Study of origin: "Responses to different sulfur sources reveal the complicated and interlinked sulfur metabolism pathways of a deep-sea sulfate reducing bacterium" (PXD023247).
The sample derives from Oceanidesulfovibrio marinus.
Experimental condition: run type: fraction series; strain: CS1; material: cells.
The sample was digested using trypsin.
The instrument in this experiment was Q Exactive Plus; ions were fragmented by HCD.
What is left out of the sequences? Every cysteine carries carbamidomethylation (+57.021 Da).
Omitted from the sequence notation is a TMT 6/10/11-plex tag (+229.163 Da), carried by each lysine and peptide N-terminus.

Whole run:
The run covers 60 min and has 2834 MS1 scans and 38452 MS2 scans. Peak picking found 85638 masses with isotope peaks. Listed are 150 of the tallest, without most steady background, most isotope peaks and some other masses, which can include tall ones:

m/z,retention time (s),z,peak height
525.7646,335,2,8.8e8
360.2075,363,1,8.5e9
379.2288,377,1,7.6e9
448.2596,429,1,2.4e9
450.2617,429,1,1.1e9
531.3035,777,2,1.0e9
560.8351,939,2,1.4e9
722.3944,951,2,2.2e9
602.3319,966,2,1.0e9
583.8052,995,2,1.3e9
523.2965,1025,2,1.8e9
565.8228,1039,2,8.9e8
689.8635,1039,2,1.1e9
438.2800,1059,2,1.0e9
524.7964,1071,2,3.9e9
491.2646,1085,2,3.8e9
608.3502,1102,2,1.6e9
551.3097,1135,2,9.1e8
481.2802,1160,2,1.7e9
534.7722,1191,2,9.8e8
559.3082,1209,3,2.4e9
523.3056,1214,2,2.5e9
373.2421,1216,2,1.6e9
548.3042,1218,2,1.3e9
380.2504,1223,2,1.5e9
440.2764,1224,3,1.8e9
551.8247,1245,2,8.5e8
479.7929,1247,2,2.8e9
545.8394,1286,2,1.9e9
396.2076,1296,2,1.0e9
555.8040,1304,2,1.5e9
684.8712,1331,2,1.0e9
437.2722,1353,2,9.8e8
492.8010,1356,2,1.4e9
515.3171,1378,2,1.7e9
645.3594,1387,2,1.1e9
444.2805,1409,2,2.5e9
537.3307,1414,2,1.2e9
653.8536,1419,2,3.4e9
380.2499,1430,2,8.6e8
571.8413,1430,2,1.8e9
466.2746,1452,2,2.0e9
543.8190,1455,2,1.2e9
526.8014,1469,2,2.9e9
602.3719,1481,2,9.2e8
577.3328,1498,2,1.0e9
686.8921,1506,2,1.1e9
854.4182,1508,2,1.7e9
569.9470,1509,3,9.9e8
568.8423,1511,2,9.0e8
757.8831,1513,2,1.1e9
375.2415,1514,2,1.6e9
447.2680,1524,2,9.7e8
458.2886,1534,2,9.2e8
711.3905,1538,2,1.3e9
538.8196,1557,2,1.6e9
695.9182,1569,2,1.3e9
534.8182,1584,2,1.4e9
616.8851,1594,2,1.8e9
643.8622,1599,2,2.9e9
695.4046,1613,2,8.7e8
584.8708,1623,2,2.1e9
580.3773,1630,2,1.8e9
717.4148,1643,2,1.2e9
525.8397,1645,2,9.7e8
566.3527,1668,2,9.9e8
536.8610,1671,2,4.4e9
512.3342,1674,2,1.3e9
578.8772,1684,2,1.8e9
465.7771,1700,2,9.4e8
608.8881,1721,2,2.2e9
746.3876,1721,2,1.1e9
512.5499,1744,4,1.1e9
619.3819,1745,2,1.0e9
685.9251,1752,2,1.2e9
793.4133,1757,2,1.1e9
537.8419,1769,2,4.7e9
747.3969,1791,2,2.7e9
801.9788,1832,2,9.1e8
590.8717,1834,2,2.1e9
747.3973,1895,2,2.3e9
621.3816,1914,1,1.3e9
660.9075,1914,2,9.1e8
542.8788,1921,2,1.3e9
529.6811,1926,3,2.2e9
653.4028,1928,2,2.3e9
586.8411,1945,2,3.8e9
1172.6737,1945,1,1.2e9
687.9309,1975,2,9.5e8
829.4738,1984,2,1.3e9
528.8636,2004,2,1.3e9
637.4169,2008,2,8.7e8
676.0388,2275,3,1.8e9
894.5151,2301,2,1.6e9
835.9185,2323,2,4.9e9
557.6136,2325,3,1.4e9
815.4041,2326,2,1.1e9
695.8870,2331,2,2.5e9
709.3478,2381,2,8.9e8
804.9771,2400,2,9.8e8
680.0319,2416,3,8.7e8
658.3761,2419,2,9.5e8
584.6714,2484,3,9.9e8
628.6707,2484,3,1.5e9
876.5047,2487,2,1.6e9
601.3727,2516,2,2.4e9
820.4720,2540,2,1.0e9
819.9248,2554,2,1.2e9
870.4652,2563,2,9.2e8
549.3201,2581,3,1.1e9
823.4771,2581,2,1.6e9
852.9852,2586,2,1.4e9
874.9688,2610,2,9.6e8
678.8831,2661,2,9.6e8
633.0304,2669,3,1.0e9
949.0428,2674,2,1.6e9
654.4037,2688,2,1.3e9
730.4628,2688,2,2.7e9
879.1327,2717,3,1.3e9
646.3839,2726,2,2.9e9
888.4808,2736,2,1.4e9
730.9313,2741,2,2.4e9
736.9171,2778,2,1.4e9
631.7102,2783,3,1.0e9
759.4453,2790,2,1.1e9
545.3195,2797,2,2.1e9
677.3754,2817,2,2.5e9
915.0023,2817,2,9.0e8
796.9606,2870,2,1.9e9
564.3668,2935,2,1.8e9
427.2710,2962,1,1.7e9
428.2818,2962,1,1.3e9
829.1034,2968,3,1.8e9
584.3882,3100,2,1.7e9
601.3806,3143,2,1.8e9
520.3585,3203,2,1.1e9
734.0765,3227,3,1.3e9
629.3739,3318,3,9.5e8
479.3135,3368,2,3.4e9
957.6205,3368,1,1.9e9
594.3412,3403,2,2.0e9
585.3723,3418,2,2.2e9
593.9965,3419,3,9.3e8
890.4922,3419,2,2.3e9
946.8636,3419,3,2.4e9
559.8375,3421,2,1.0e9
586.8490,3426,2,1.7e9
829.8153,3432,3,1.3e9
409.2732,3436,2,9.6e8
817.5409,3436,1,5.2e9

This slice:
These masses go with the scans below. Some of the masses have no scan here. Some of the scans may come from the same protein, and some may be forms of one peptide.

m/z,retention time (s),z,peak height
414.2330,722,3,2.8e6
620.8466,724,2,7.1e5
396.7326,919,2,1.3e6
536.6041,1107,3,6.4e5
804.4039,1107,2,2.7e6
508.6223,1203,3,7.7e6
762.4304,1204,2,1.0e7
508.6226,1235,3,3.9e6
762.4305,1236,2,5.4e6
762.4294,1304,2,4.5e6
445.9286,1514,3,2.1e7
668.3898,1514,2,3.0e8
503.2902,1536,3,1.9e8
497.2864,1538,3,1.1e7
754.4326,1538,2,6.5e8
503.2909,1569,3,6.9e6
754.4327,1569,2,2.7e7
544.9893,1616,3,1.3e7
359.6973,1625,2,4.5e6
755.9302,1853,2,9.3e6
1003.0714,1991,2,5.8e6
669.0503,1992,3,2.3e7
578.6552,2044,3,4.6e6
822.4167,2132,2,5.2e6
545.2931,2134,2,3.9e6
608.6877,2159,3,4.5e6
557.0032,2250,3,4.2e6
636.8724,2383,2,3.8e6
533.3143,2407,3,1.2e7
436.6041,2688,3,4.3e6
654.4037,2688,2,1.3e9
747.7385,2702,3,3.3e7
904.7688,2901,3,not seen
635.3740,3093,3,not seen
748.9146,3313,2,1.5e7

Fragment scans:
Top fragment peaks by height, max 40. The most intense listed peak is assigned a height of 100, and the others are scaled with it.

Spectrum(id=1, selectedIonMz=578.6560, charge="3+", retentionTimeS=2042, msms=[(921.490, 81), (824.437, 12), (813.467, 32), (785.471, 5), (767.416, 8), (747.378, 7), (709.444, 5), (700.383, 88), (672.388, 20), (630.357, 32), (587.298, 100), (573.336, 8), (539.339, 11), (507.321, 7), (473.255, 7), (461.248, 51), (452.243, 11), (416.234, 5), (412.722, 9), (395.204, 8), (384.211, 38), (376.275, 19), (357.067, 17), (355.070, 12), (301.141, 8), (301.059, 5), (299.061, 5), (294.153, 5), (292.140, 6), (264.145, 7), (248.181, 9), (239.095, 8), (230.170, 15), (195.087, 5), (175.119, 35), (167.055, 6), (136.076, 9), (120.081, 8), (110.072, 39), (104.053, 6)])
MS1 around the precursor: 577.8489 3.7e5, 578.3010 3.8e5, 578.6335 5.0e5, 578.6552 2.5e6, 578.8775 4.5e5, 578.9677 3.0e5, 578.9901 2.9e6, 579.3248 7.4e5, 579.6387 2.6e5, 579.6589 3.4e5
Identified fragments:
  587.298 b4
  700.383 b5
  921.490 y9
  461.248 y9^2
  110.072 imm H
  384.211 y7^2
  175.119 y1
  813.467 b6
  630.357 y6
  672.388 a5
  230.170 whole tag
  824.437 y8
  452.243 y9-H2O^2
  412.722 y8^2
  573.336 y5
  767.416 y7
  473.255 b3
  292.140 internal-PGH
  785.471 a6
  195.087 internal-GH
  416.234 b2
Best match: DAGNLLPGHGGLLDR, 0.99

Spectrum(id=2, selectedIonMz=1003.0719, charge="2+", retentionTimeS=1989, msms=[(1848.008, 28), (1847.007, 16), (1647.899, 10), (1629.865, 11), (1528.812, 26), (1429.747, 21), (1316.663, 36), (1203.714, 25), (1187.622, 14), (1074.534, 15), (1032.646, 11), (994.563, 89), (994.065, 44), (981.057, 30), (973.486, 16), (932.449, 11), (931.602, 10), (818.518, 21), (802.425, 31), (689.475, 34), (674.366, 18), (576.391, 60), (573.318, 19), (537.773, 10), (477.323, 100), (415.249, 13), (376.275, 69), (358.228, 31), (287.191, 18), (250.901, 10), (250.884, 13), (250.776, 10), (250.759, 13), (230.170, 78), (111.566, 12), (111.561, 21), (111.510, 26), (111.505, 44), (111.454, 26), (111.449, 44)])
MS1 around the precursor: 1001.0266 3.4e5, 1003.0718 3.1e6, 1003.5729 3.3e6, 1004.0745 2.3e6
Identified fragments:
  477.323 y2
  994.563 precursor-NH3^2
  230.170 whole tag
  376.275 y1
  576.391 y3
  994.065 precursor-H2O^2
  1316.663 b12
  689.475 y4
  802.425 b7
  358.228 b2
  1528.812 b14
  1203.714 y9
  1429.747 b13
  818.518 y5
  573.318 b5
  674.366 b6
  287.191 b1
  973.486 b9
  1074.534 b10
  1187.622 b11
  415.249 b3
  1032.646 y7
  1629.865 b15
  931.602 y6
  1647.899 y14
Best match: GAGGTTQGNTLEIVTK, 0.99

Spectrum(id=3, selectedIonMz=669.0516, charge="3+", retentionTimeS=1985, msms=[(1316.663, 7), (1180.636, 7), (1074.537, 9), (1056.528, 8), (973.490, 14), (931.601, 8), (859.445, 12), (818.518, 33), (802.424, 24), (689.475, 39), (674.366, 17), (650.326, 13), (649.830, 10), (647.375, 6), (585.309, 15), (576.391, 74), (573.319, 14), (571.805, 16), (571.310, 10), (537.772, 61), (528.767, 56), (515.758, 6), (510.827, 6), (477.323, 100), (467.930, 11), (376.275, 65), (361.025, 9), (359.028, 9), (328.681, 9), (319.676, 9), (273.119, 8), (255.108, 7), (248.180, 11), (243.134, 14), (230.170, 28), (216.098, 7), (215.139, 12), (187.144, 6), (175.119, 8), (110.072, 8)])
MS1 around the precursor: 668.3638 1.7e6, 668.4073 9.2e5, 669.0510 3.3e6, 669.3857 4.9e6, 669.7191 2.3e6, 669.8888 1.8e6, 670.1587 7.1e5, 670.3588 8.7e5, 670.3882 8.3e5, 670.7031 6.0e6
The same neutral mass as scan 2, in a different charge state and at about the same time. Recurring here: that scan's b10, b12, y1, y2, y3, y4, y5 and y6.
Identified fragments:
  477.323 y2
  576.391 y3
  376.275 y1
  689.475 y4
  818.518 y5
  230.170 whole tag
  802.424 b7
  674.366 b6
  573.319 b5
  973.490 b9
  243.134 internal-LE
  215.139 internal-TL
  859.445 b8
  1074.537 b10
  931.601 y6
  273.119 internal-GNT
  1056.528 b10-H2O
  216.098 internal-NT
  255.108 internal-GNT-H2O
  1316.663 b12
  187.144 internal-TL-CO
Best match: GAGGTTQGNTLEIVTK, 0.99

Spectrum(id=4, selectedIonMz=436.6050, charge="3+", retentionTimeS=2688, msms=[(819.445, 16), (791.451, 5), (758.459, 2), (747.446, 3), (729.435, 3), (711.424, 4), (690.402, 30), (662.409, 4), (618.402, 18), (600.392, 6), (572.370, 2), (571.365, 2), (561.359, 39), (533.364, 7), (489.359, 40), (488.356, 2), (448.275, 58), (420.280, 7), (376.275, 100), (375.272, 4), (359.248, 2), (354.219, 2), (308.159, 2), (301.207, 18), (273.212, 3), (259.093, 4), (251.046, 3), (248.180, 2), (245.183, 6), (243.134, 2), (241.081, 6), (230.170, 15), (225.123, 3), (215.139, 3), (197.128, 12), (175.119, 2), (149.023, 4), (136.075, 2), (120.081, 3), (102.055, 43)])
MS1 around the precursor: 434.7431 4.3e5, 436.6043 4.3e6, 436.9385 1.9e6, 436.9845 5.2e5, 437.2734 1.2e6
Identified fragments:
  376.275 y1
  448.275 b2
  102.055 imm E
  489.359 y2
  561.359 b3
  690.402 b4
  618.402 y3
  301.207 b1
  819.445 b5
  230.170 whole tag
  420.280 a2
  533.364 a3
  241.081 internal-EE-H2O
  600.392 y3-H2O
  245.183 y2^2
  791.451 a5
  662.409 a4
  259.093 internal-EE
  215.139 internal-LE-CO
  120.081 imm F
  747.446 y4
  729.435 y4-H2O
  273.212 a1
  225.123 internal-LE-H2O
  359.248 y1-NH3
  243.134 internal-LE
Best match: AFLEELK, 0.99

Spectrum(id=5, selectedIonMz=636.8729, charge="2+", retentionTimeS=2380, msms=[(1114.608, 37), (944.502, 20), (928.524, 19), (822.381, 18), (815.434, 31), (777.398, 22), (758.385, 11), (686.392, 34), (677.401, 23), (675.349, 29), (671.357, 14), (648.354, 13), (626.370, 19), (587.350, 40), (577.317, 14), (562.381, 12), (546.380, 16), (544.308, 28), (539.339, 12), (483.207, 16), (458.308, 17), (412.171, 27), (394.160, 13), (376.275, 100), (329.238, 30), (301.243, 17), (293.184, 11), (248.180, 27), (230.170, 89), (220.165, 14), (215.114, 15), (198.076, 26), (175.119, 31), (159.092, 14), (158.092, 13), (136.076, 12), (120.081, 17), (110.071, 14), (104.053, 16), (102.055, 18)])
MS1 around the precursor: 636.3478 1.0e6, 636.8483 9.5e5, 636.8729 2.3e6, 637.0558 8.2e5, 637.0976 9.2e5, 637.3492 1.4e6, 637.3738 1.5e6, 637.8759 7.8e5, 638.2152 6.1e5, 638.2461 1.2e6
Identified fragments:
  230.170 whole tag
  587.350 y5
  686.392 b4
  175.119 y1
  815.434 b5
  329.238 b1
  944.502 y8
  928.524 b6
  102.055 imm E
  301.243 a1
  458.308 y4
  215.114 y2-NH3
  158.092 y1-NH3
Best match: VLEDEILGR, 0.99

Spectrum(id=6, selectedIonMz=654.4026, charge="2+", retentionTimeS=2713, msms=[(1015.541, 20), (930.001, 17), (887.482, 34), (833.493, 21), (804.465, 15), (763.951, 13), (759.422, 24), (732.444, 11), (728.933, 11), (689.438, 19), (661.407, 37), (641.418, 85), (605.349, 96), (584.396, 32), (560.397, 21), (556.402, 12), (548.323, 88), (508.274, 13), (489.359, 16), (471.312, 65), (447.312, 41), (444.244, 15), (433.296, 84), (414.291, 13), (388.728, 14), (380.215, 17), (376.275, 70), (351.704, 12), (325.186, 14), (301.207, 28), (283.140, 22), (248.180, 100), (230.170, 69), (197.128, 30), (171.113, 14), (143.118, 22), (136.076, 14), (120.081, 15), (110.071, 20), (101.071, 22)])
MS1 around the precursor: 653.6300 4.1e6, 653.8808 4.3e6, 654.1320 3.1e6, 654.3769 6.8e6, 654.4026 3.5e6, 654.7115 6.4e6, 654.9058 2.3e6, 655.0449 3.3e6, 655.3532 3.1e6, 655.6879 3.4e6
Identified fragments:
  376.275 y1
  230.170 whole tag
  447.312 y2
  560.397 y3
  689.438 y4
  120.081 imm F
Best match: FLEELAK, 0.70 / MRTELAK at M+1, 0.10 / something unlisted, 0.20
Another sequence also explains some of the peaks.

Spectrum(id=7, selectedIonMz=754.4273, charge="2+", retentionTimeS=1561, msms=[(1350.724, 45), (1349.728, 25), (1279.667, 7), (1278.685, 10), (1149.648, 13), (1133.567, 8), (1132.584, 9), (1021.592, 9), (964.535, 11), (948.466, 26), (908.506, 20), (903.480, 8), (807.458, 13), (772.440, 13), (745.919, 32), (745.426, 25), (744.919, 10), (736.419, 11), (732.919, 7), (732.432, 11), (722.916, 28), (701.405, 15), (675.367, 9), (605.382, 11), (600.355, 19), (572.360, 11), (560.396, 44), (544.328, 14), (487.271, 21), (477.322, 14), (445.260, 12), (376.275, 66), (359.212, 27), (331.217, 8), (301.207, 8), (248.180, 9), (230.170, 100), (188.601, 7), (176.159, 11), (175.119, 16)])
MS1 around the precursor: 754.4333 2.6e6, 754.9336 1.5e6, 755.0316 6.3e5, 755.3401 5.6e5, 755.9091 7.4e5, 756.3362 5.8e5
Identified fragments:
  230.170 whole tag
  376.275 y1
  745.919 precursor-NH3^2
  359.212 b1
  745.426 precursor-H2O^2
  487.271 b2
  908.506 y6
  600.355 b3
  701.405 b4
  477.322 y2
  807.458 y5
  772.440 b5
  1149.648 y8
  736.419 y4
  572.360 a3
  605.382 y3
  1021.592 y7
  1132.584 b8
  331.217 a1
  903.480 b6
Best match: EQLTAMQTK, 0.90

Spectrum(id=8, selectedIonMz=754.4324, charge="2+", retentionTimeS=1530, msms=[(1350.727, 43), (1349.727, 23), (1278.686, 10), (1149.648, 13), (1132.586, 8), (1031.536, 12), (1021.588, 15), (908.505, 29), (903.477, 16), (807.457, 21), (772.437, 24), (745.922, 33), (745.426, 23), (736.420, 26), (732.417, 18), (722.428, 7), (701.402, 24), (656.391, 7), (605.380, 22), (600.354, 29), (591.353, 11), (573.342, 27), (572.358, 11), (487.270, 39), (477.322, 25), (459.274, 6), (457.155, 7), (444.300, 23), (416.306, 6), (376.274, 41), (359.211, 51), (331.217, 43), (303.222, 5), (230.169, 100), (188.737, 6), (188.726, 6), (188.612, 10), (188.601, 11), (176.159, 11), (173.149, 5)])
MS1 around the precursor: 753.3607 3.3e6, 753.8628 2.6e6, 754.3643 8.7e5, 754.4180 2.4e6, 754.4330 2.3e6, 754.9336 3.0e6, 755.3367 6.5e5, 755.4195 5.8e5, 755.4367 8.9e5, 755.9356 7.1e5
Same precursor as scan 7. The peaks in common include that scan's y1, y2, y3, y4, y5, y6, y7 and y8.
Identified fragments:
  230.169 whole tag
  359.211 b1
  331.217 a1
  376.274 y1
  487.270 b2
  745.922 precursor-NH3^2
  600.354 b3
  908.505 y6
  736.420 y4
  477.322 y2
  772.437 b5
  701.402 b4
  745.426 precursor-H2O^2
  605.380 y3
  807.457 y5
  903.477 b6
  1021.588 y7
  1149.648 y8
  1031.536 b7
  572.358 a3
  1132.586 b8
  459.274 a2
Best match: EQLTAMQTK, 0.99

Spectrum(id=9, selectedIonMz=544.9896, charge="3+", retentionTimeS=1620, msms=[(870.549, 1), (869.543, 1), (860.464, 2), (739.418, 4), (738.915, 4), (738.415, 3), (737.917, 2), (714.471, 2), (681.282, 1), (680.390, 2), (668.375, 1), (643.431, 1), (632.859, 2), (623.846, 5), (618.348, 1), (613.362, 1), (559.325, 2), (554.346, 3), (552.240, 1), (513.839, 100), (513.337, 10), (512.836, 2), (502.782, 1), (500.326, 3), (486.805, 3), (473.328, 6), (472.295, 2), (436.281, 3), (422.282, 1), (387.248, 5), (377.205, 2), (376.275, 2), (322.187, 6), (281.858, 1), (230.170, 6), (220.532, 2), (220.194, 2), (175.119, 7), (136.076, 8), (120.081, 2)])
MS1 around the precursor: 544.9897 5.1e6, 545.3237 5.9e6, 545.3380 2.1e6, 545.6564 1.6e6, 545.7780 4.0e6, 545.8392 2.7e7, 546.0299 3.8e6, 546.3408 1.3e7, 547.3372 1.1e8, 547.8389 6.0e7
Identified fragments:
  175.119 y1
  230.170 whole tag
  387.248 b3^2
  623.846 b7^2
  680.390 b8^2
  860.464 y7
  559.325 b6^2
  502.782 b5^2
Best match: KADACLEIVR, 0.85 / something unlisted, 0.15

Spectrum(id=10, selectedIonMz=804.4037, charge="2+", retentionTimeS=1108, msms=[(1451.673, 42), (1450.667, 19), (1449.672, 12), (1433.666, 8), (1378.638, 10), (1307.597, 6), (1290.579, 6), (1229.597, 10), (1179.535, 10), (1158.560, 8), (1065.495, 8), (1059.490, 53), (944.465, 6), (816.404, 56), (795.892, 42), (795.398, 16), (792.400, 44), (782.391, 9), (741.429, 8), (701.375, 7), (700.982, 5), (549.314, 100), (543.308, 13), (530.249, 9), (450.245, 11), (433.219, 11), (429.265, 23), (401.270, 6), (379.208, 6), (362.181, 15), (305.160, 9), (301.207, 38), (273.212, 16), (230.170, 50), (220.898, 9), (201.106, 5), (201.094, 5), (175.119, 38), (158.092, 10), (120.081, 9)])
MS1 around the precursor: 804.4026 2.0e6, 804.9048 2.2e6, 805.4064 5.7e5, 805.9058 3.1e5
Identified fragments:
  549.314 y5
  816.404 b6
  1059.490 b8
  230.170 whole tag
  792.400 y7
  795.892 precursor-NH3^2
  301.207 b1
  175.119 y1
  429.265 b2
  795.398 precursor-H2O^2
  273.212 a1
  362.181 y3-NH3
  543.308 b3
  450.245 y4
  433.219 y4-NH3
  1179.535 y11
  158.092 y1-NH3
  1229.597 b10
  305.160 y2-NH3
  120.081 imm F
  1158.560 b9
  1065.495 y10
  701.375 b5
  1290.579 y12-NH3
  379.208 y3
  1307.597 y12
  944.465 b7
  401.270 a2
Best match: AQNGTDQDVAGFR, 0.99

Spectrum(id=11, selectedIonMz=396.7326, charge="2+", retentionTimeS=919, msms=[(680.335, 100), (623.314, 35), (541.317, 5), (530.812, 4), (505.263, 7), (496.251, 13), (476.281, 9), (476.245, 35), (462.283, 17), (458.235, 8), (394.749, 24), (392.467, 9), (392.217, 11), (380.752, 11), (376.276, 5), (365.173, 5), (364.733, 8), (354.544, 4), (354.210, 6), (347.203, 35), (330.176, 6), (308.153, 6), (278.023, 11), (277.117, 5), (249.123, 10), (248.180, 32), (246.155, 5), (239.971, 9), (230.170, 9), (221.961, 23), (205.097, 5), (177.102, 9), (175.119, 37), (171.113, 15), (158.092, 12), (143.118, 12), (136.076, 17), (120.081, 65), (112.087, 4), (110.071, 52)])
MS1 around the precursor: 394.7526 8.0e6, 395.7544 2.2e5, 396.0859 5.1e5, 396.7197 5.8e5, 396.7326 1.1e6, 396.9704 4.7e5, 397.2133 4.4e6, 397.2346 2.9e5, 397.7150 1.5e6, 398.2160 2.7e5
Identified fragments: no assignments
Best match: no peptide assigned

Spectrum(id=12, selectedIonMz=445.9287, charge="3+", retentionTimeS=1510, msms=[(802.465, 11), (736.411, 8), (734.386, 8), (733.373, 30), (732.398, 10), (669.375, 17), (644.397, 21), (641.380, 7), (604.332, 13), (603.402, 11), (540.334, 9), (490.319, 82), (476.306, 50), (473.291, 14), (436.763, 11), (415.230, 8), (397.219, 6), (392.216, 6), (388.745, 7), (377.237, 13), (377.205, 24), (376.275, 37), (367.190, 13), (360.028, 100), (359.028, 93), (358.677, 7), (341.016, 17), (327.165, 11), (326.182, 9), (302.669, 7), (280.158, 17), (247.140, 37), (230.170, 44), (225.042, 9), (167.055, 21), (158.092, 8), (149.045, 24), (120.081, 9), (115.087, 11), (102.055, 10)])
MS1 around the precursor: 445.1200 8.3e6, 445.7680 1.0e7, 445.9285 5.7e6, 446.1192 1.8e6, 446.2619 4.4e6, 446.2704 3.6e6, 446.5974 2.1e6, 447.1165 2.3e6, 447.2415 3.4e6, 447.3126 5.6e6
Identified fragments:
  490.319 y2
  230.170 whole tag
  376.275 y1
  733.373 b4
  377.205 b1
  669.375 b4-CH4SO
  473.291 y2-NH3
  604.332 b3
  603.402 y3
  102.055 imm E
  540.334 b3-CH4SO
  415.230 y5-NH3^2
Best match: M(+15.99)LNELNK, 0.99

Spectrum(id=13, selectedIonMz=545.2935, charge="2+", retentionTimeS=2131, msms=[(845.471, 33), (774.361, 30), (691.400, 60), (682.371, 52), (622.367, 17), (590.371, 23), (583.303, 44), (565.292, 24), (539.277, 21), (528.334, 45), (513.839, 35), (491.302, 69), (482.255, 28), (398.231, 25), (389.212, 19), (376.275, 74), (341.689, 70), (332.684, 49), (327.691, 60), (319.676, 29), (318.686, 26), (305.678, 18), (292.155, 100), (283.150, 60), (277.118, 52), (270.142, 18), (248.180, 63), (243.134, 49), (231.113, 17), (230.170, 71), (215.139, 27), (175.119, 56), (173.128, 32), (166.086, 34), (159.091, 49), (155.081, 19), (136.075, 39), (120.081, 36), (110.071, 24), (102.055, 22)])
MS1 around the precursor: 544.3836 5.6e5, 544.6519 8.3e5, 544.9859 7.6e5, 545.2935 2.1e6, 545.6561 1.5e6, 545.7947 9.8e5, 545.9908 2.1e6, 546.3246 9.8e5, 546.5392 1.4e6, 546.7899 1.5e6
Identified fragments:
  230.170 whole tag
  341.689 b4^2
  277.118 y2-H2O
  682.371 b4
  332.684 b4-H2O^2
  583.303 b3
  120.081 imm F
  166.086 y1
  482.255 b2
  398.231 b5^2
  565.292 b3-H2O
  110.071 imm H
  102.055 imm E
Best match: DHTVLEF, 0.95

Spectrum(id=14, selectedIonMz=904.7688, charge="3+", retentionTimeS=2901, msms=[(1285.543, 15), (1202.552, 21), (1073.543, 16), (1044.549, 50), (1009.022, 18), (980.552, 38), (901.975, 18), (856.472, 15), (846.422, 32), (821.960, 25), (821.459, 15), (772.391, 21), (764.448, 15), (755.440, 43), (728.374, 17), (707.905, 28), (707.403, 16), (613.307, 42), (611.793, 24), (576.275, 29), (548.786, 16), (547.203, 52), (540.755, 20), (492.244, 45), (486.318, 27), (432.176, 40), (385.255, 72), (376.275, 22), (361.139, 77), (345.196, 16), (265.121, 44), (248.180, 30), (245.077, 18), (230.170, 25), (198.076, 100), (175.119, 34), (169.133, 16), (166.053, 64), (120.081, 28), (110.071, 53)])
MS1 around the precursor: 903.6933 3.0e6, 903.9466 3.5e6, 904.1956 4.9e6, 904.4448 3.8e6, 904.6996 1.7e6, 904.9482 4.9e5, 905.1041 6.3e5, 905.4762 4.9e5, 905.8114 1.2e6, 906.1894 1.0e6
Identified fragments:
  110.071 imm H
  492.244 b7^2
  613.307 b9^2
  175.119 y1
  846.422 b6
  120.081 imm F
  230.170 whole tag
  1202.552 y10
  728.374 y6
  548.786 b8^2
  345.196 b1
Best match: DGMDVVHLEVGEPDFDMPEPVR, 0.90

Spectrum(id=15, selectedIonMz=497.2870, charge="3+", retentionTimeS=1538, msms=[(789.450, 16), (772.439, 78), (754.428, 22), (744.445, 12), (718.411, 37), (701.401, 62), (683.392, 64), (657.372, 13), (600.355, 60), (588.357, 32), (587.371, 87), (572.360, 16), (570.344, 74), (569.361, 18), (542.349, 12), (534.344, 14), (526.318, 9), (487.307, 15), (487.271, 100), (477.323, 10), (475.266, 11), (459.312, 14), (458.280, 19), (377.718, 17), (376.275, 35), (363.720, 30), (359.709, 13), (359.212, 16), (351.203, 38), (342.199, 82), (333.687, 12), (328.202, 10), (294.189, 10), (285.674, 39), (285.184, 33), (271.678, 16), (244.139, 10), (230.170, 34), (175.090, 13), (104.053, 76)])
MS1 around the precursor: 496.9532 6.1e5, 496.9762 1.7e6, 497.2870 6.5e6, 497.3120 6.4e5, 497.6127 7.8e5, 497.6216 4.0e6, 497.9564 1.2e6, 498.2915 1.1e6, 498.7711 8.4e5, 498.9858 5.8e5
Against scan 7, this peptide measures about 18.00 Da lighter. Shared peaks include scan 7's b1, b2, b3, b4, b5 and y1. Shifted by that mass: scan 7's y2 to 459.312, y3 to 587.371, y4 to 718.411, y5 to 789.450.
Identified fragments:
  487.271 b2
  587.371 y3
  772.439 b5
  104.053 imm M
  570.344 y3-NH3
  683.392 b4-H2O
  701.401 b4
  600.355 b3
  285.674 y3-NH3^2
  718.411 y4
  376.275 y1
  230.170 whole tag
  285.184 y3-H2O^2
  754.428 b5-H2O
  569.361 y3-H2O
  359.212 b1
  789.450 y5
  572.360 a3
  459.312 y2
  359.709 y4^2
  744.445 a5
  294.189 y3^2
Best match: EQLTAMQT(-18.01)K, 0.85 / something unlisted, 0.15

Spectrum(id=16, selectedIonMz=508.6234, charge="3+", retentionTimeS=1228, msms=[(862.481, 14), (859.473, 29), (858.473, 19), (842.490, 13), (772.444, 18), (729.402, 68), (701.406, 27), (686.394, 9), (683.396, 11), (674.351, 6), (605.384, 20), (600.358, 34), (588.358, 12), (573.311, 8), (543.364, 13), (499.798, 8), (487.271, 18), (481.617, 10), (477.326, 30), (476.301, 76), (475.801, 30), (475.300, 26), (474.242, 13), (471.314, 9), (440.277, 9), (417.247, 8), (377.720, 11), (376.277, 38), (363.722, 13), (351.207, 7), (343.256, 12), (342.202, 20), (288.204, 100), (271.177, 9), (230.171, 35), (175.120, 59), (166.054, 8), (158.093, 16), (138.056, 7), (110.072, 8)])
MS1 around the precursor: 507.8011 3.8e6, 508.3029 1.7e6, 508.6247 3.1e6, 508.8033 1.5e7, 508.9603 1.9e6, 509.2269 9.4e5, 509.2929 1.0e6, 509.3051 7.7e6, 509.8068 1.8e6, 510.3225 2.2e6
Against scan 8, this peptide measures about 16.00 Da heavier. The peaks in common include that scan's b2, b3, b4, b5, y1, y2 and y3.
Identified fragments:
  376.277 y1
  230.171 whole tag
  600.358 b3
  477.326 y2
  701.406 b4
  605.384 y3
  772.444 b5
  487.271 b2
  588.358 y3-NH3
  683.396 b4-H2O
Best match: EQLTAM(+15.99)QTK, 0.99

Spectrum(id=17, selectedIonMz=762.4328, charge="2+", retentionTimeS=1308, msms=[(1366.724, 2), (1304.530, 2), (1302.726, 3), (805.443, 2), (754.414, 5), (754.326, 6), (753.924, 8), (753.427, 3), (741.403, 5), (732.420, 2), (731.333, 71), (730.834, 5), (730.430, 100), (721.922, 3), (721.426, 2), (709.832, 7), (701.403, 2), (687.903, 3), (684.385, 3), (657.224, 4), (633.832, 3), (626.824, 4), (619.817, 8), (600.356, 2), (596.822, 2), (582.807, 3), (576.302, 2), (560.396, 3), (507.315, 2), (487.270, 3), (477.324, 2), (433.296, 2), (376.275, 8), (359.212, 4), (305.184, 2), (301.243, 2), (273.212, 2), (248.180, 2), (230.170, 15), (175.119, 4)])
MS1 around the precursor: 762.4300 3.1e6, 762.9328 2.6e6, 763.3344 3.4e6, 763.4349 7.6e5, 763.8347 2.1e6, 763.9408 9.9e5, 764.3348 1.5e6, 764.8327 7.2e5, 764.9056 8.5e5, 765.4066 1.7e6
Same neutral mass as scan 16, in a different charge state. The peaks in common include that scan's b2, b3, b4, y1 and y2.
Identified fragments:
  730.430 precursor-CH4SO^2
  230.170 whole tag
  376.275 y1
  359.212 b1
  753.427 precursor-H2O^2
  487.270 b2
  600.356 b3
  805.443 y5-H2O
  701.403 b4
  477.324 y2
Best match: EQLTAM(+15.99)QTK, 0.90

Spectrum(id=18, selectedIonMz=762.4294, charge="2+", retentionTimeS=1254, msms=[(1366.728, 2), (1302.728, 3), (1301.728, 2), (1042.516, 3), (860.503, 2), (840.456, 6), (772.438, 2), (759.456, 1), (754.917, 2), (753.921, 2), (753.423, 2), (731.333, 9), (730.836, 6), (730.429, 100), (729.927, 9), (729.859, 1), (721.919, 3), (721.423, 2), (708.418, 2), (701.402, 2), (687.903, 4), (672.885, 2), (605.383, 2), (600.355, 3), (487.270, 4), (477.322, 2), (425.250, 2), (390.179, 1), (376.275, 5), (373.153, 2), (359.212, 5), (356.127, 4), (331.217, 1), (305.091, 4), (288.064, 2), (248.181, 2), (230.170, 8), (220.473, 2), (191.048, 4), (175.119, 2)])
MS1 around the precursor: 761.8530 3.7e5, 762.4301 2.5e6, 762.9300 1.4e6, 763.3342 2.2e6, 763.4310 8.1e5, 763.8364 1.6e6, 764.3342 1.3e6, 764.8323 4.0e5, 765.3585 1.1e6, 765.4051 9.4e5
Same neutral mass as scan 16, at another charge and at about the same time. Shared peaks include scan 16's b2, b3, b4, b5, y1, y2 and y3.
Identified fragments:
  730.429 precursor-CH4SO^2
  230.170 whole tag
  376.275 y1
  359.212 b1
  487.270 b2
  600.355 b3
  753.921 precursor-H2O^2 iso1
  477.322 y2
  701.402 b4
  753.423 precursor-H2O^2
  860.503 y6-CH4SO
  772.438 b5
  605.383 y3
  759.456 y5-CH4SO
  331.217 a1
Best match: EQLTAM(+15.99)QTK, 0.90

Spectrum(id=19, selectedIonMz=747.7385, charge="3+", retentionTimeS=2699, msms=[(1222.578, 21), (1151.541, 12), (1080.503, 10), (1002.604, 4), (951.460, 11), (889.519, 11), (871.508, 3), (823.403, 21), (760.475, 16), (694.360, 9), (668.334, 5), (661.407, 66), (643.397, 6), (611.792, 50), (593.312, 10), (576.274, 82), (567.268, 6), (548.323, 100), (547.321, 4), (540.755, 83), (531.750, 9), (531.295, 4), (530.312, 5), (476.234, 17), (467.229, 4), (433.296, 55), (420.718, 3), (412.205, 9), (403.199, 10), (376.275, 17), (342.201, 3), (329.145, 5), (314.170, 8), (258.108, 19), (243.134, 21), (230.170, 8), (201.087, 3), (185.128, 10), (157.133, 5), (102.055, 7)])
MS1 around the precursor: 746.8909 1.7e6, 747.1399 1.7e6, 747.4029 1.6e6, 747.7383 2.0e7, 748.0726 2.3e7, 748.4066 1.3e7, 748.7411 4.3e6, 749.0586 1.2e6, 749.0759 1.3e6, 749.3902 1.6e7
Identified fragments: no assignments
Best match: unknown

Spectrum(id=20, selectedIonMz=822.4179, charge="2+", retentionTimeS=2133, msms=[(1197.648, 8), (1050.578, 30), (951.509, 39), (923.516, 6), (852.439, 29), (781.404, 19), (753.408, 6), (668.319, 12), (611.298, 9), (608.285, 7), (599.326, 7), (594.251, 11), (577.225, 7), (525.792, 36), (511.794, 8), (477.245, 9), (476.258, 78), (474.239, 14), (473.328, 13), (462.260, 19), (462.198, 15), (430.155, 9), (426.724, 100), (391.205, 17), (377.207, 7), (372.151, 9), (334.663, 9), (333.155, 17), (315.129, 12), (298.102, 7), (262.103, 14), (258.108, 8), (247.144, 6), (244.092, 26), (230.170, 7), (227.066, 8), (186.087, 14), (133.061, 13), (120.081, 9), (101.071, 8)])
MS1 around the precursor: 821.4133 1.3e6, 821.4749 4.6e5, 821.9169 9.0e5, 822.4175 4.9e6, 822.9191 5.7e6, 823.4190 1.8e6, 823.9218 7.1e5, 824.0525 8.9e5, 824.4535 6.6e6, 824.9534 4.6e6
Identified fragments:
  426.724 b6^2
  476.258 b7^2
  951.509 b7
  525.792 b8^2
  1050.578 b8
  852.439 b6
  244.092 y2-H2O
  781.404 b5
  333.155 internal-FGQ
  462.198 internal-FGQE
  186.087 internal-GQ
  474.239 b2
  262.103 y2
  133.061 y1
  668.319 b4
  315.129 internal-GQE
  594.251 y5
  430.155 y4-NH3
  611.298 b3
  120.081 imm F
  372.151 y3-H2O
  101.071 imm Q
  258.108 internal-QE
  1197.648 b9
  230.170 whole tag
  599.326 b9^2
  577.225 y5-NH3
  753.408 a5
  247.144 internal-VF
  923.516 a7
Best match: EDHGIAVVFGQEN, 0.99

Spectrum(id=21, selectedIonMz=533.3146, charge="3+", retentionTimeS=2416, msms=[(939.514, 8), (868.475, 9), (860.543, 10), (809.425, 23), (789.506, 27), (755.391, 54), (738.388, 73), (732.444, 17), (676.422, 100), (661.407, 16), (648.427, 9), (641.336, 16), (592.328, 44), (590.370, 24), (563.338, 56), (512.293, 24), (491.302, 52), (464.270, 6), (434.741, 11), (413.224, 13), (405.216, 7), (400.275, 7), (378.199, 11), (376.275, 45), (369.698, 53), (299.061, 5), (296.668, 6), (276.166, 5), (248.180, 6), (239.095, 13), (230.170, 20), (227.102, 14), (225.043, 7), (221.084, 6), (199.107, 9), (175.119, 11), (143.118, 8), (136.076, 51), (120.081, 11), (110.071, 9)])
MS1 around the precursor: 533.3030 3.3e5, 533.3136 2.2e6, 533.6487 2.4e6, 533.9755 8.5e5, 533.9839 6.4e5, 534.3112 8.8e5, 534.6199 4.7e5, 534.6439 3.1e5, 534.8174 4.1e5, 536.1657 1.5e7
Identified fragments:
  676.422 b4
  738.388 y6
  563.338 b3
  369.698 y6^2
  136.076 imm Y
  789.506 b5
  512.293 y4
  809.425 y7
  230.170 whole tag
  641.336 y5
  227.102 internal-PE
  413.224 y3
  175.119 y1
  860.543 b6
  648.427 a4
  110.071 imm H
  199.107 internal-PE-CO
  400.275 b2
  405.216 y7^2
  276.166 y2
Best match: LGYLIAPEVHTR, 0.99
Probably co-isolated: YAQYLAAVDK (3+, m/z 533.98): y1 376.275, b2 464.270, y2 491.302, y3 590.370, b3 592.328, y4 661.407, y5 732.444, b4 755.391, b5 868.475, b6 939.514

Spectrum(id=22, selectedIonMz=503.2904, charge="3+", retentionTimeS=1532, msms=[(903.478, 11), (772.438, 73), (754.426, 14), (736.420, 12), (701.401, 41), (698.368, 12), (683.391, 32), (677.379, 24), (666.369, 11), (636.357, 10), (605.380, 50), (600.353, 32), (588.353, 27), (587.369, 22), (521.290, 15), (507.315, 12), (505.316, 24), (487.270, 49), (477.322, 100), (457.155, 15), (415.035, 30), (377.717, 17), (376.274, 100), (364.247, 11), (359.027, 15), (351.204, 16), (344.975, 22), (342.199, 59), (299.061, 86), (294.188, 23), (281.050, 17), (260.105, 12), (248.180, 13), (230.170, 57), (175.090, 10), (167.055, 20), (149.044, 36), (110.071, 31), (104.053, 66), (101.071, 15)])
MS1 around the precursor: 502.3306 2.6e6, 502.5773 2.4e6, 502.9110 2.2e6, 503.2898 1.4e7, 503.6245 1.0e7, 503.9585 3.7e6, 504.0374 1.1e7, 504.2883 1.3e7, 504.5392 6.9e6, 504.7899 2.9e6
The same neutral mass as scan 8, at another charge and at about the same time. Recurring here: scan 8's b3, b4, b5, b6, y1, y2, y3 and y4.
Identified fragments:
  477.322 y2
  376.274 y1
  772.438 b5
  104.053 imm M
  230.170 whole tag
  605.380 y3
  487.270 b2
  701.401 b4
  600.353 b3
  683.391 b4-H2O
  588.353 y3-NH3
  294.188 y3-H2O^2
  587.369 y3-H2O
  101.071 imm Q
  754.426 b5-H2O
  260.105 internal-MQ
  736.420 y4
  903.478 b6
Best match: EQLTAMQTK, 0.99

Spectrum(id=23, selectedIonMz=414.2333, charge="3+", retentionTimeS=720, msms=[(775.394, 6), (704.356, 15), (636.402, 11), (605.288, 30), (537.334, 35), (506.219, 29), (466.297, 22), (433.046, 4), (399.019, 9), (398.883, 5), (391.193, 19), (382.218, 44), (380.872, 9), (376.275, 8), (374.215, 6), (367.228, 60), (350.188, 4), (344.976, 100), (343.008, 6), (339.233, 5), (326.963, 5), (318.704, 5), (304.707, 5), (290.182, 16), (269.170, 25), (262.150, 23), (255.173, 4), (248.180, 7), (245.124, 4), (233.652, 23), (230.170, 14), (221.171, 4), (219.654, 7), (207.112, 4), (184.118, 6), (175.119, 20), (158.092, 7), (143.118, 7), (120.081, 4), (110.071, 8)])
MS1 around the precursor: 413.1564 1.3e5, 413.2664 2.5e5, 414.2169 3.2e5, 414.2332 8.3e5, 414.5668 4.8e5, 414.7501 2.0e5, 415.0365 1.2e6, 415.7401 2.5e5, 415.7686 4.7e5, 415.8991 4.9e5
Identified fragments:
  367.228 b1
  537.334 b3
  605.288 y5
  506.219 y4
  269.170 b3^2
  233.652 b2^2
  262.150 y2
  466.297 b2
  175.119 y1
  391.193 y3
  704.356 y6
  230.170 whole tag
  636.402 b4
  110.071 imm H
  158.092 y1-NH3
  184.118 b1^2
  775.394 y7
  339.233 a1
  318.704 b4^2
  245.124 y2-NH3
Best match: HVAVVDESR, 0.99

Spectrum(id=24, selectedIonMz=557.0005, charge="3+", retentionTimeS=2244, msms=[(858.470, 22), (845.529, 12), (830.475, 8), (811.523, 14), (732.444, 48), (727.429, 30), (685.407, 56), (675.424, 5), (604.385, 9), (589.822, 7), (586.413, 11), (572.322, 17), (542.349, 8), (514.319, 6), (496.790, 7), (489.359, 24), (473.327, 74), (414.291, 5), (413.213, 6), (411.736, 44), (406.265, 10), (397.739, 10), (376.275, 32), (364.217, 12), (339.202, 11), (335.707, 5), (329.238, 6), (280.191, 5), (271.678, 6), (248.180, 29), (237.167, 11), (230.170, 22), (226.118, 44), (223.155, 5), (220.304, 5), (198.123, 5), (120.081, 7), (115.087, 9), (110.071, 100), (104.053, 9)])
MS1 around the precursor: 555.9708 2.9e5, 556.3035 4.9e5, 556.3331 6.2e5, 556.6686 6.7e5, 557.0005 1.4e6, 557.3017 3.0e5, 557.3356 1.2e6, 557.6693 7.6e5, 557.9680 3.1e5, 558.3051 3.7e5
Identified fragments:
  473.327 y2
  376.275 y1
  727.429 b5
  858.470 b6
  230.170 whole tag
  811.523 y5
  586.413 y3
  339.202 internal-PQL
  237.167 y2^2
  406.265 y5^2
  104.053 imm M
  830.475 a6
  542.349 b3
  414.291 b2
Best match: IAQQGMPQLPK, 0.99

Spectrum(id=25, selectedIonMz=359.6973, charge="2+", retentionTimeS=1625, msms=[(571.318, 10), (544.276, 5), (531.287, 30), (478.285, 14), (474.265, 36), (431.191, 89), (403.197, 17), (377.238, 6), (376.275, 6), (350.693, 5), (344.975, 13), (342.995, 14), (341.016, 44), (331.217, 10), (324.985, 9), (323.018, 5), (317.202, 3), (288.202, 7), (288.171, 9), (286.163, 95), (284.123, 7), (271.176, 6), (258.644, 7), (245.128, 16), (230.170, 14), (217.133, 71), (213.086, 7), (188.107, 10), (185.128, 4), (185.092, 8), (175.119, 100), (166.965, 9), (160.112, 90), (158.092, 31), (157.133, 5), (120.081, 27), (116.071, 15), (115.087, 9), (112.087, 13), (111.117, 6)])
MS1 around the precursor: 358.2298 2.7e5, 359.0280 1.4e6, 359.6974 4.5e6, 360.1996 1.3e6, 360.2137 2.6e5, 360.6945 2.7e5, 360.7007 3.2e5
Identified fragments: no assignments
Best match: none found

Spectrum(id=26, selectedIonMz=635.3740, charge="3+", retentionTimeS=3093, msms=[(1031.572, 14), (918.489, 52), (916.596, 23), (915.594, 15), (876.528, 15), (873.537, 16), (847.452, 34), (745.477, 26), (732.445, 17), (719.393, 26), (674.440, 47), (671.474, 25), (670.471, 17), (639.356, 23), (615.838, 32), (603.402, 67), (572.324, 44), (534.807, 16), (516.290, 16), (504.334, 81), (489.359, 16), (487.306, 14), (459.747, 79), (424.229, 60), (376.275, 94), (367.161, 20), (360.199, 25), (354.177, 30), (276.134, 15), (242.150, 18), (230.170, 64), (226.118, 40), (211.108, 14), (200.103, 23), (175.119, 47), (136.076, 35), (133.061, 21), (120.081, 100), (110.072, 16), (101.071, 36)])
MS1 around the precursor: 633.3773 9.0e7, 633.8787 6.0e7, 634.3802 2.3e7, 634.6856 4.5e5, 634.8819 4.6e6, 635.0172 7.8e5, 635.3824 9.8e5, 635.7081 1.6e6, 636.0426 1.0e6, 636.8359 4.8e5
Identified fragments:
  120.081 imm F
  376.275 y1
  504.334 y2
  603.402 y3
  230.170 whole tag
  918.489 b7
  674.440 y4
  572.324 b4
  101.071 imm Q
  847.452 b6
  719.393 b5
  745.477 y5
  200.103 internal-QA
  242.150 internal-LQ
  873.537 y6
  276.134 internal-FQ
  1031.572 b8
  487.306 y2-NH3
Best match: VGDAFQALQAAVQK, 0.99

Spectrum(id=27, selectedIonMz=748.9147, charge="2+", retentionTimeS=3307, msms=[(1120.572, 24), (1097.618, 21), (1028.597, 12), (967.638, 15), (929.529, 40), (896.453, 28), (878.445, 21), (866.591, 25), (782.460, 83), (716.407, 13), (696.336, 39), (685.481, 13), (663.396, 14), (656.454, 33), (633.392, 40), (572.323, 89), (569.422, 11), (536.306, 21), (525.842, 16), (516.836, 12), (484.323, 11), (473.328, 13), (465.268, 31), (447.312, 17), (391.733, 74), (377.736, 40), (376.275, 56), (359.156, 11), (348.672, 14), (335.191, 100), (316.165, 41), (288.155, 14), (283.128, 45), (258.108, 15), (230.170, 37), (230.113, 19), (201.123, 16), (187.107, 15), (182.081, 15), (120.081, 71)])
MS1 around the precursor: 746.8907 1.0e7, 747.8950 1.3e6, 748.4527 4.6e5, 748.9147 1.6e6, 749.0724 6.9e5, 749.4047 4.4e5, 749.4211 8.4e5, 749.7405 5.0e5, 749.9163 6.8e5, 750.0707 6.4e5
Identified fragments:
  572.323 b3
  782.460 b5
  120.081 imm F
  283.128 y2
  929.529 b6
  230.170 whole tag
  1097.618 b8-H2O
  182.081 y1
  288.155 internal-SVT
  1028.597 b7
Best match: EVNPLFVSVTY, 0.99

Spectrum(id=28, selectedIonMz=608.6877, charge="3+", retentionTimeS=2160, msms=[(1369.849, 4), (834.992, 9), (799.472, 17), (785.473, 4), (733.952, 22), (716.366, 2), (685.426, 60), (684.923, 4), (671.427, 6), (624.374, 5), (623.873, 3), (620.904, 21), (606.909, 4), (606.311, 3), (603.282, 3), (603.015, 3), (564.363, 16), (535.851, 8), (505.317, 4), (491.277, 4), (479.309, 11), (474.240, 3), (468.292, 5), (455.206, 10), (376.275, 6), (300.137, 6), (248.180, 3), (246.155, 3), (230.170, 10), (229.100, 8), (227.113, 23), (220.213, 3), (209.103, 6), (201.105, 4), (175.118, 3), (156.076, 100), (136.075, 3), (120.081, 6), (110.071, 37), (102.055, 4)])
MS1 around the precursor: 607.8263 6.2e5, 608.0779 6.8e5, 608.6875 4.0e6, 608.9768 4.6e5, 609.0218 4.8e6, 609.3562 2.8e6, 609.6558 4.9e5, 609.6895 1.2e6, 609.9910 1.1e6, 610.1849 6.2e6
Identified fragments:
  156.076 y1
  685.426 b8^2
  110.071 imm H
  227.113 y2
  733.952 b9^2
  620.904 b7^2
  799.472 b10^2
  564.363 b6^2
  479.309 b4^2
  230.170 whole tag
  455.206 y4
  834.992 b11^2
  535.851 b5^2
  229.100 internal-PM
  209.103 y2-H2O
  300.137 internal-PMA
  102.055 imm E
  201.105 internal-PM-CO
  1369.849 b8
  603.015 precursor-NH3^3
Best match: LKQEIGLEPMAH, 0.99

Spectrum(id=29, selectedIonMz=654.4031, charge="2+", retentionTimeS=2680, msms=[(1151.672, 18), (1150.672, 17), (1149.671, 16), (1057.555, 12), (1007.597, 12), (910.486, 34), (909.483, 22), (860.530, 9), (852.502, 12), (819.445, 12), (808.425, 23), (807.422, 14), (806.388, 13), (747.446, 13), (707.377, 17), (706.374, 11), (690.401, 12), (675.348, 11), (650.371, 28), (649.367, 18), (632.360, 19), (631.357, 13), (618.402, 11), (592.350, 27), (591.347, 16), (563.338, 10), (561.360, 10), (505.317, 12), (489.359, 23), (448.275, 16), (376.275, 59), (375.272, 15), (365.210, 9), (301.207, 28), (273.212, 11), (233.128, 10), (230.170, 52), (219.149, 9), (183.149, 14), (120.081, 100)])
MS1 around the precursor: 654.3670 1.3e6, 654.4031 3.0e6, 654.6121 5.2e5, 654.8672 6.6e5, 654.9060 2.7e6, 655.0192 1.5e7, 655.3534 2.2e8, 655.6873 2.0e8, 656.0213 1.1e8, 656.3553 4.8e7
Same neutral mass as scan 4, at another charge and at about the same time. Shared peaks include that scan's b2, b3, b4, b5, y1, y2, y3 and y4.
Identified fragments:
  120.081 imm F
  376.275 y1
  230.170 whole tag
  301.207 b1
  489.359 y2
  448.275 b2
  747.446 y4
  690.401 b4
  819.445 b5
  1007.597 y6
  273.212 a1
  618.402 y3
  561.360 b3
  860.530 y5
Best match: AFLEELK, 0.99
Probably co-isolated: GYLSPYFVTDSEK (3+, m/z 655.35): y2 505.317, b3 563.338, y3 592.350, b4 650.371, y4 707.377, y5 808.425, b6 910.486, b7 1057.555

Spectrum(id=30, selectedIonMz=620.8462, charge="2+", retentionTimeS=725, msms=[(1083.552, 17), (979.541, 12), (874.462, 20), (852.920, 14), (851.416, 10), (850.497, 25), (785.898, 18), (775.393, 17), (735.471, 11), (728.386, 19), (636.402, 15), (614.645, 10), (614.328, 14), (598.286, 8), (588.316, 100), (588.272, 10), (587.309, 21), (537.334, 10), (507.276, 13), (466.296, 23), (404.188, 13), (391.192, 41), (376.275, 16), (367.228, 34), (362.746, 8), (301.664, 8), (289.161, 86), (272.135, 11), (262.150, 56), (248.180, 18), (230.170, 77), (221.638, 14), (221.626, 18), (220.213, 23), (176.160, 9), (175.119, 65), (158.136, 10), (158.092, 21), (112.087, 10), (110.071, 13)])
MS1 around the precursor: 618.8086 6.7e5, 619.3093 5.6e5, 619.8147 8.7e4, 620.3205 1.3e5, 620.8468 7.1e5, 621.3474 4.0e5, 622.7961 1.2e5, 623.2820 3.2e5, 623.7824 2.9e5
The same neutral mass as scan 23, at another charge and at about the same time. Recurring here: that scan's b1, b2, b3, b4, y1, y2, y3 and y7.
Identified fragments:
  230.170 whole tag
  175.119 y1
  262.150 y2
  391.192 y3
  367.228 b1
  850.497 b6
  466.296 b2
  158.092 y1-NH3
  874.462 y8
  775.393 y7
  636.402 b4
  110.071 imm H
  979.541 b7
  735.471 b5
  112.087 imm R-NH3
  537.334 b3
Best match: HVAVVDESR, 0.99

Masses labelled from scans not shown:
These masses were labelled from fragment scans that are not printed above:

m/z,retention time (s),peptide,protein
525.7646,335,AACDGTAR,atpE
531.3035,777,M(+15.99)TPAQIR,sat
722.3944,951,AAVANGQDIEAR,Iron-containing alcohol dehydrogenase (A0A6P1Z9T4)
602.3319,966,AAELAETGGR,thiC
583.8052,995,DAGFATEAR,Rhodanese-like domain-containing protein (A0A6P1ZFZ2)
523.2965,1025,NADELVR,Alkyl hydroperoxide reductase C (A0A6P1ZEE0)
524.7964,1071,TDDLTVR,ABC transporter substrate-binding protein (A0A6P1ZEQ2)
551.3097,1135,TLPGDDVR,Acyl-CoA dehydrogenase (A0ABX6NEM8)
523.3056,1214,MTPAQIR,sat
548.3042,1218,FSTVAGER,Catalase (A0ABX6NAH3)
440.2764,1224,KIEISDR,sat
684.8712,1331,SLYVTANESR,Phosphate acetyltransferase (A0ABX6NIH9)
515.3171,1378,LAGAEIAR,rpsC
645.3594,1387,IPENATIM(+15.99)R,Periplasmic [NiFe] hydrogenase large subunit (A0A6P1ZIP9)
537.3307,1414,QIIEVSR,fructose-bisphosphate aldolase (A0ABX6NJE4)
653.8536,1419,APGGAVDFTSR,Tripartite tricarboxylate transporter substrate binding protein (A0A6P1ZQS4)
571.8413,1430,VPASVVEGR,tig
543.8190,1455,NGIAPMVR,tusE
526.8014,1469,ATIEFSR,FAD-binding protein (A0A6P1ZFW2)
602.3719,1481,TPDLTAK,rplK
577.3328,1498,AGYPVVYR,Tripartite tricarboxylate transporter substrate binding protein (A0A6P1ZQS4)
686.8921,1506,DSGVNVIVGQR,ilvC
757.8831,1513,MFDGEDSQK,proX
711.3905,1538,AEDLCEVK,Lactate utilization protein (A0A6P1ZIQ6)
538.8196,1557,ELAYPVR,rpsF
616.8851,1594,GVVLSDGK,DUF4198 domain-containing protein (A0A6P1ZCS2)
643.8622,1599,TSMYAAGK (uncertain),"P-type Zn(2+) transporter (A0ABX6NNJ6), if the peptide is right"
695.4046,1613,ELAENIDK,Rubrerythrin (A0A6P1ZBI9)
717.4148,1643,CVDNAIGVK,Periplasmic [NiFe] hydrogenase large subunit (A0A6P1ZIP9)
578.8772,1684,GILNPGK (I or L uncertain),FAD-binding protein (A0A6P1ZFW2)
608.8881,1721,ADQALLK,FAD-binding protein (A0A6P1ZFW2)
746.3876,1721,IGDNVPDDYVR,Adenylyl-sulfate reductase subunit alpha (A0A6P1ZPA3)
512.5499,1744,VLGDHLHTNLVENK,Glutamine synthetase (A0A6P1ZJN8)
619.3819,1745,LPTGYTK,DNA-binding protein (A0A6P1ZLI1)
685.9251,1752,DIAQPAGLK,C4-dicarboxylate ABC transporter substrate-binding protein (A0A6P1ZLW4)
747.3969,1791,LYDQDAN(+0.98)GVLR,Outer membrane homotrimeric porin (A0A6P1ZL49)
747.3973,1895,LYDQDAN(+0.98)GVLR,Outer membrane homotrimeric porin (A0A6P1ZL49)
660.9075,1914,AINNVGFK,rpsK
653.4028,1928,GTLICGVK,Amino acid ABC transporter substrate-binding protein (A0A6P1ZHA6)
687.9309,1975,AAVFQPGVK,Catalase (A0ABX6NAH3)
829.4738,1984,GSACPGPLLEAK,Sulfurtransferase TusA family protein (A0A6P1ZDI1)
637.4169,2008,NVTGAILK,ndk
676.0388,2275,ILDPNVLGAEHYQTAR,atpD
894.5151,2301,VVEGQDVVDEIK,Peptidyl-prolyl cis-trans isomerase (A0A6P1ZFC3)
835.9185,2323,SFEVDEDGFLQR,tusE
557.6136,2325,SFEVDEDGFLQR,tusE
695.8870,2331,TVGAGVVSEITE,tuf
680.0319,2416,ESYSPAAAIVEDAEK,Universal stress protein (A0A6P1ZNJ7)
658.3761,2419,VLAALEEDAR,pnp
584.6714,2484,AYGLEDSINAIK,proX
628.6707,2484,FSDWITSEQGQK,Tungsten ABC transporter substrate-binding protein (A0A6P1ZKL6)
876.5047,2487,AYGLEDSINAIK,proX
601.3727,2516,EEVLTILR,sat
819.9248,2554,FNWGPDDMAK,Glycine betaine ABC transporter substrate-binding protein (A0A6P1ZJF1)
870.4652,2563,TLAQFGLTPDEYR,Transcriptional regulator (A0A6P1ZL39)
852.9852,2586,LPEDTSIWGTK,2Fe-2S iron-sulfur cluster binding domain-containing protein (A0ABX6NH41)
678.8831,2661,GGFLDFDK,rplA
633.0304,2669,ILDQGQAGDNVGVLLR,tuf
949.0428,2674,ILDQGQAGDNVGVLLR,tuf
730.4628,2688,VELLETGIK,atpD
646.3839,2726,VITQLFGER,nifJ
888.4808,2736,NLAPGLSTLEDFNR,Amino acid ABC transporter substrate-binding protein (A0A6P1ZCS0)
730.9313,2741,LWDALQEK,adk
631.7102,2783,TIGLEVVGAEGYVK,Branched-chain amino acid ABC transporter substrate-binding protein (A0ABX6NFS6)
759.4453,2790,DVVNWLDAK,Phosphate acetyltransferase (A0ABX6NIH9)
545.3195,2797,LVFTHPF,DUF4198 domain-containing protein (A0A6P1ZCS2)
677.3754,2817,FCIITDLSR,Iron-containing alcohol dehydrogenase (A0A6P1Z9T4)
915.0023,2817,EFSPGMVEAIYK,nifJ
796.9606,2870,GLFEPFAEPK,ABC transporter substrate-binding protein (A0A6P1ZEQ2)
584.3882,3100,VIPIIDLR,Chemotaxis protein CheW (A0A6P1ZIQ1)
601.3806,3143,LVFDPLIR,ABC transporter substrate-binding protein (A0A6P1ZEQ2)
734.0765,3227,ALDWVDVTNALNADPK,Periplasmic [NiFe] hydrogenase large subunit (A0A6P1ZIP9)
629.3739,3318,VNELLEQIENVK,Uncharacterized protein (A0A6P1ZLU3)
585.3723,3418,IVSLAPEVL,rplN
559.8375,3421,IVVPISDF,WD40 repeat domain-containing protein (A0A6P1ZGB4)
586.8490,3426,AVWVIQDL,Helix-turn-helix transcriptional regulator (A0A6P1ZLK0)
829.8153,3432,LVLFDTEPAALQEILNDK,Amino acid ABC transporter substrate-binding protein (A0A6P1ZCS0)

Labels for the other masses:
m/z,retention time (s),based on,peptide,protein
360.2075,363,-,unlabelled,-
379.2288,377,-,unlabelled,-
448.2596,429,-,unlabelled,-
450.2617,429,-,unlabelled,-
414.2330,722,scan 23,HVAVVDESR,OmpH family outer membrane protein (A0ABX6NF63)
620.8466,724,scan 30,HVAVVDESR,OmpH family outer membrane protein (A0ABX6NF63)
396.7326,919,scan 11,unlabelled,-
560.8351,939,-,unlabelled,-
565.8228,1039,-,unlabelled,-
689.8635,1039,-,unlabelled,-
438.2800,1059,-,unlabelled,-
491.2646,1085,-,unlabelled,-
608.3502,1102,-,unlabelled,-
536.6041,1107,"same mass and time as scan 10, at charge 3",AQNGTDQDVAGFR,OmpH family outer membrane protein (A0ABX6NF63)
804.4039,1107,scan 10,AQNGTDQDVAGFR,OmpH family outer membrane protein (A0ABX6NF63)
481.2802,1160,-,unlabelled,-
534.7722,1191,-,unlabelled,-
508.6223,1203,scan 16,EQLTAM(+15.99)QTK,OmpH family outer membrane protein (A0ABX6NF63)
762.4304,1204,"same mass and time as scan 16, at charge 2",EQLTAM(+15.99)QTK,OmpH family outer membrane protein (A0ABX6NF63)
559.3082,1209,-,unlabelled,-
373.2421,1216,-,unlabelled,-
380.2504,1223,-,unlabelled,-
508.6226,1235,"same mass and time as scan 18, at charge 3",EQLTAM(+15.99)QTK,OmpH family outer membrane protein (A0ABX6NF63)
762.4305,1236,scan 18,EQLTAM(+15.99)QTK,OmpH family outer membrane protein (A0ABX6NF63)
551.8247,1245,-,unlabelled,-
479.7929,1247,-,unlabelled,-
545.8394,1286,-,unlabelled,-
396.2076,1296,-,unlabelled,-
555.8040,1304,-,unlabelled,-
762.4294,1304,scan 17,EQLTAM(+15.99)QTK,OmpH family outer membrane protein (A0ABX6NF63)
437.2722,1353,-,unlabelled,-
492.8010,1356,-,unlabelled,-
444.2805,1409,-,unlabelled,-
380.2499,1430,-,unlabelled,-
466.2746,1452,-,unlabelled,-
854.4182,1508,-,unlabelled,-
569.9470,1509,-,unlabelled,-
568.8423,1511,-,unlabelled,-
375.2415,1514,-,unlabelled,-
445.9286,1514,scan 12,M(+15.99)LNELNK,OmpH family outer membrane protein (A0ABX6NF63)
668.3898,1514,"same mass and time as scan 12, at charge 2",M(+15.99)LNELNK,OmpH family outer membrane protein (A0ABX6NF63)
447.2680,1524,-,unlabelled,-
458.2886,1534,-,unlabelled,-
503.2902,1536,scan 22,EQLTAMQTK,OmpH family outer membrane protein (A0ABX6NF63)
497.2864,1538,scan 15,EQLTAMQT(-18.01)K,OmpH family outer membrane protein (A0ABX6NF63)
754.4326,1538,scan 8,EQLTAMQTK,OmpH family outer membrane protein (A0ABX6NF63)
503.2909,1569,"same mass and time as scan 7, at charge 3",EQLTAMQTK,OmpH family outer membrane protein (A0ABX6NF63)
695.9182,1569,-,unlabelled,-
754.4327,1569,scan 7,EQLTAMQTK,OmpH family outer membrane protein (A0ABX6NF63)
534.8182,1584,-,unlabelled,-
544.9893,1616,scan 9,KADACLEIVR,metF
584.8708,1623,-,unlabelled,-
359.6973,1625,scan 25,unlabelled,-
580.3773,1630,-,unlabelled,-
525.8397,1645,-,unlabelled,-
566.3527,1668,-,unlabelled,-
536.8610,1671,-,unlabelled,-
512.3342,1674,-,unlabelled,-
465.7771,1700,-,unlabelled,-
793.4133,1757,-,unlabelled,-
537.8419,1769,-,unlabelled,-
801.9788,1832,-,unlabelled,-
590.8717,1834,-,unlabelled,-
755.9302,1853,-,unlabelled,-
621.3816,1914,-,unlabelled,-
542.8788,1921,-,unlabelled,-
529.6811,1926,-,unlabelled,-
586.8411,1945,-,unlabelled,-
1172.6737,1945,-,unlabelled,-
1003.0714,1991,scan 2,GAGGTTQGNTLEIVTK,metF
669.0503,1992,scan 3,GAGGTTQGNTLEIVTK,metF
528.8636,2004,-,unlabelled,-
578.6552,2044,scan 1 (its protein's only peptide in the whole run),DAGNLLPGHGGLLDR,Phosphatidate cytidylyltransferase (A0ABX6NEW1) (rests on one peptide)
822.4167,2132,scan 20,EDHGIAVVFGQEN,OmpH family outer membrane protein (A0ABX6NF63)
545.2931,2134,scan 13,DHTVLEF,Aminotransferase (A0ABX6NFI9)
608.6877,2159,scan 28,LKQEIGLEPMAH,metF
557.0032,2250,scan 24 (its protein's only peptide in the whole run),IAQQGMPQLPK,3'-phosphate/5'-hydroxy nucleic acid ligase (A0ABX6NHN1) (rests on one peptide)
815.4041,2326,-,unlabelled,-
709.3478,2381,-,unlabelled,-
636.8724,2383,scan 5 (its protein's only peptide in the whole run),VLEDEILGR,Chemotaxis protein CheA (A0A6P1ZHJ7) (rests on one peptide)
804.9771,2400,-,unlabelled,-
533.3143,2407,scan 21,LGYLIAPEVHTR,Aminotransferase (A0ABX6NFI9)
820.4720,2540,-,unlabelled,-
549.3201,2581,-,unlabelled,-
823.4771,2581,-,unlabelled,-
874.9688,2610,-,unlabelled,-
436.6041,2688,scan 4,AFLEELK,metF
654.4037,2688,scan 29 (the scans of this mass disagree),AFLEELK,metF
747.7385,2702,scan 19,unlabelled,-
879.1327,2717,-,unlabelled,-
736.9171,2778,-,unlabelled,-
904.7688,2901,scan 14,DGMDVVHLEVGEPDFDMPEPVR,Aminotransferase (A0ABX6NFI9)
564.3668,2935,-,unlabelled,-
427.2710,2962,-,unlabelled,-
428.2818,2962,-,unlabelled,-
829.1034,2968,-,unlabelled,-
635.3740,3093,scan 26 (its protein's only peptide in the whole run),VGDAFQALQAAVQK,RNA polymerase sigma factor (A0ABX6NEJ9) (rests on one peptide)
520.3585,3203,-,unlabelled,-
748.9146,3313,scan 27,EVNPLFVSVTY,metF
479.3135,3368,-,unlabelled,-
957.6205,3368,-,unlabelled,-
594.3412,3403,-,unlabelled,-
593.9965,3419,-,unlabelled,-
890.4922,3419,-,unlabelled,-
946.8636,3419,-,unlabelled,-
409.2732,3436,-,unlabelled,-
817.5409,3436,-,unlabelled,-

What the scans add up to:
- Scans 2, 3, 4, 9, 27, 28 and 29: 5 peptides of Methylenetetrahydrofolate reductase (metF, A0A6P1ZMM6). These scans cover residues 39-77, 230-236 and 285-294 of its 309 residues.
- Scans 7, 8, 10, 12, 15, 16, 17, 18, 20, 22, 23 and 30: 5 peptides of OmpH family outer membrane protein (E8L03_09855, A0ABX6NF63). These scans cover residues 94-102, 116-122, 126-147 and 181-193 of its 282 residues.
- Scans 13, 14 and 21: 3 peptides of Aminotransferase (E8L03_06035, A0ABX6NFI9). These scans cover residues 31-52, 214-220 and 241-252 of its 386 residues.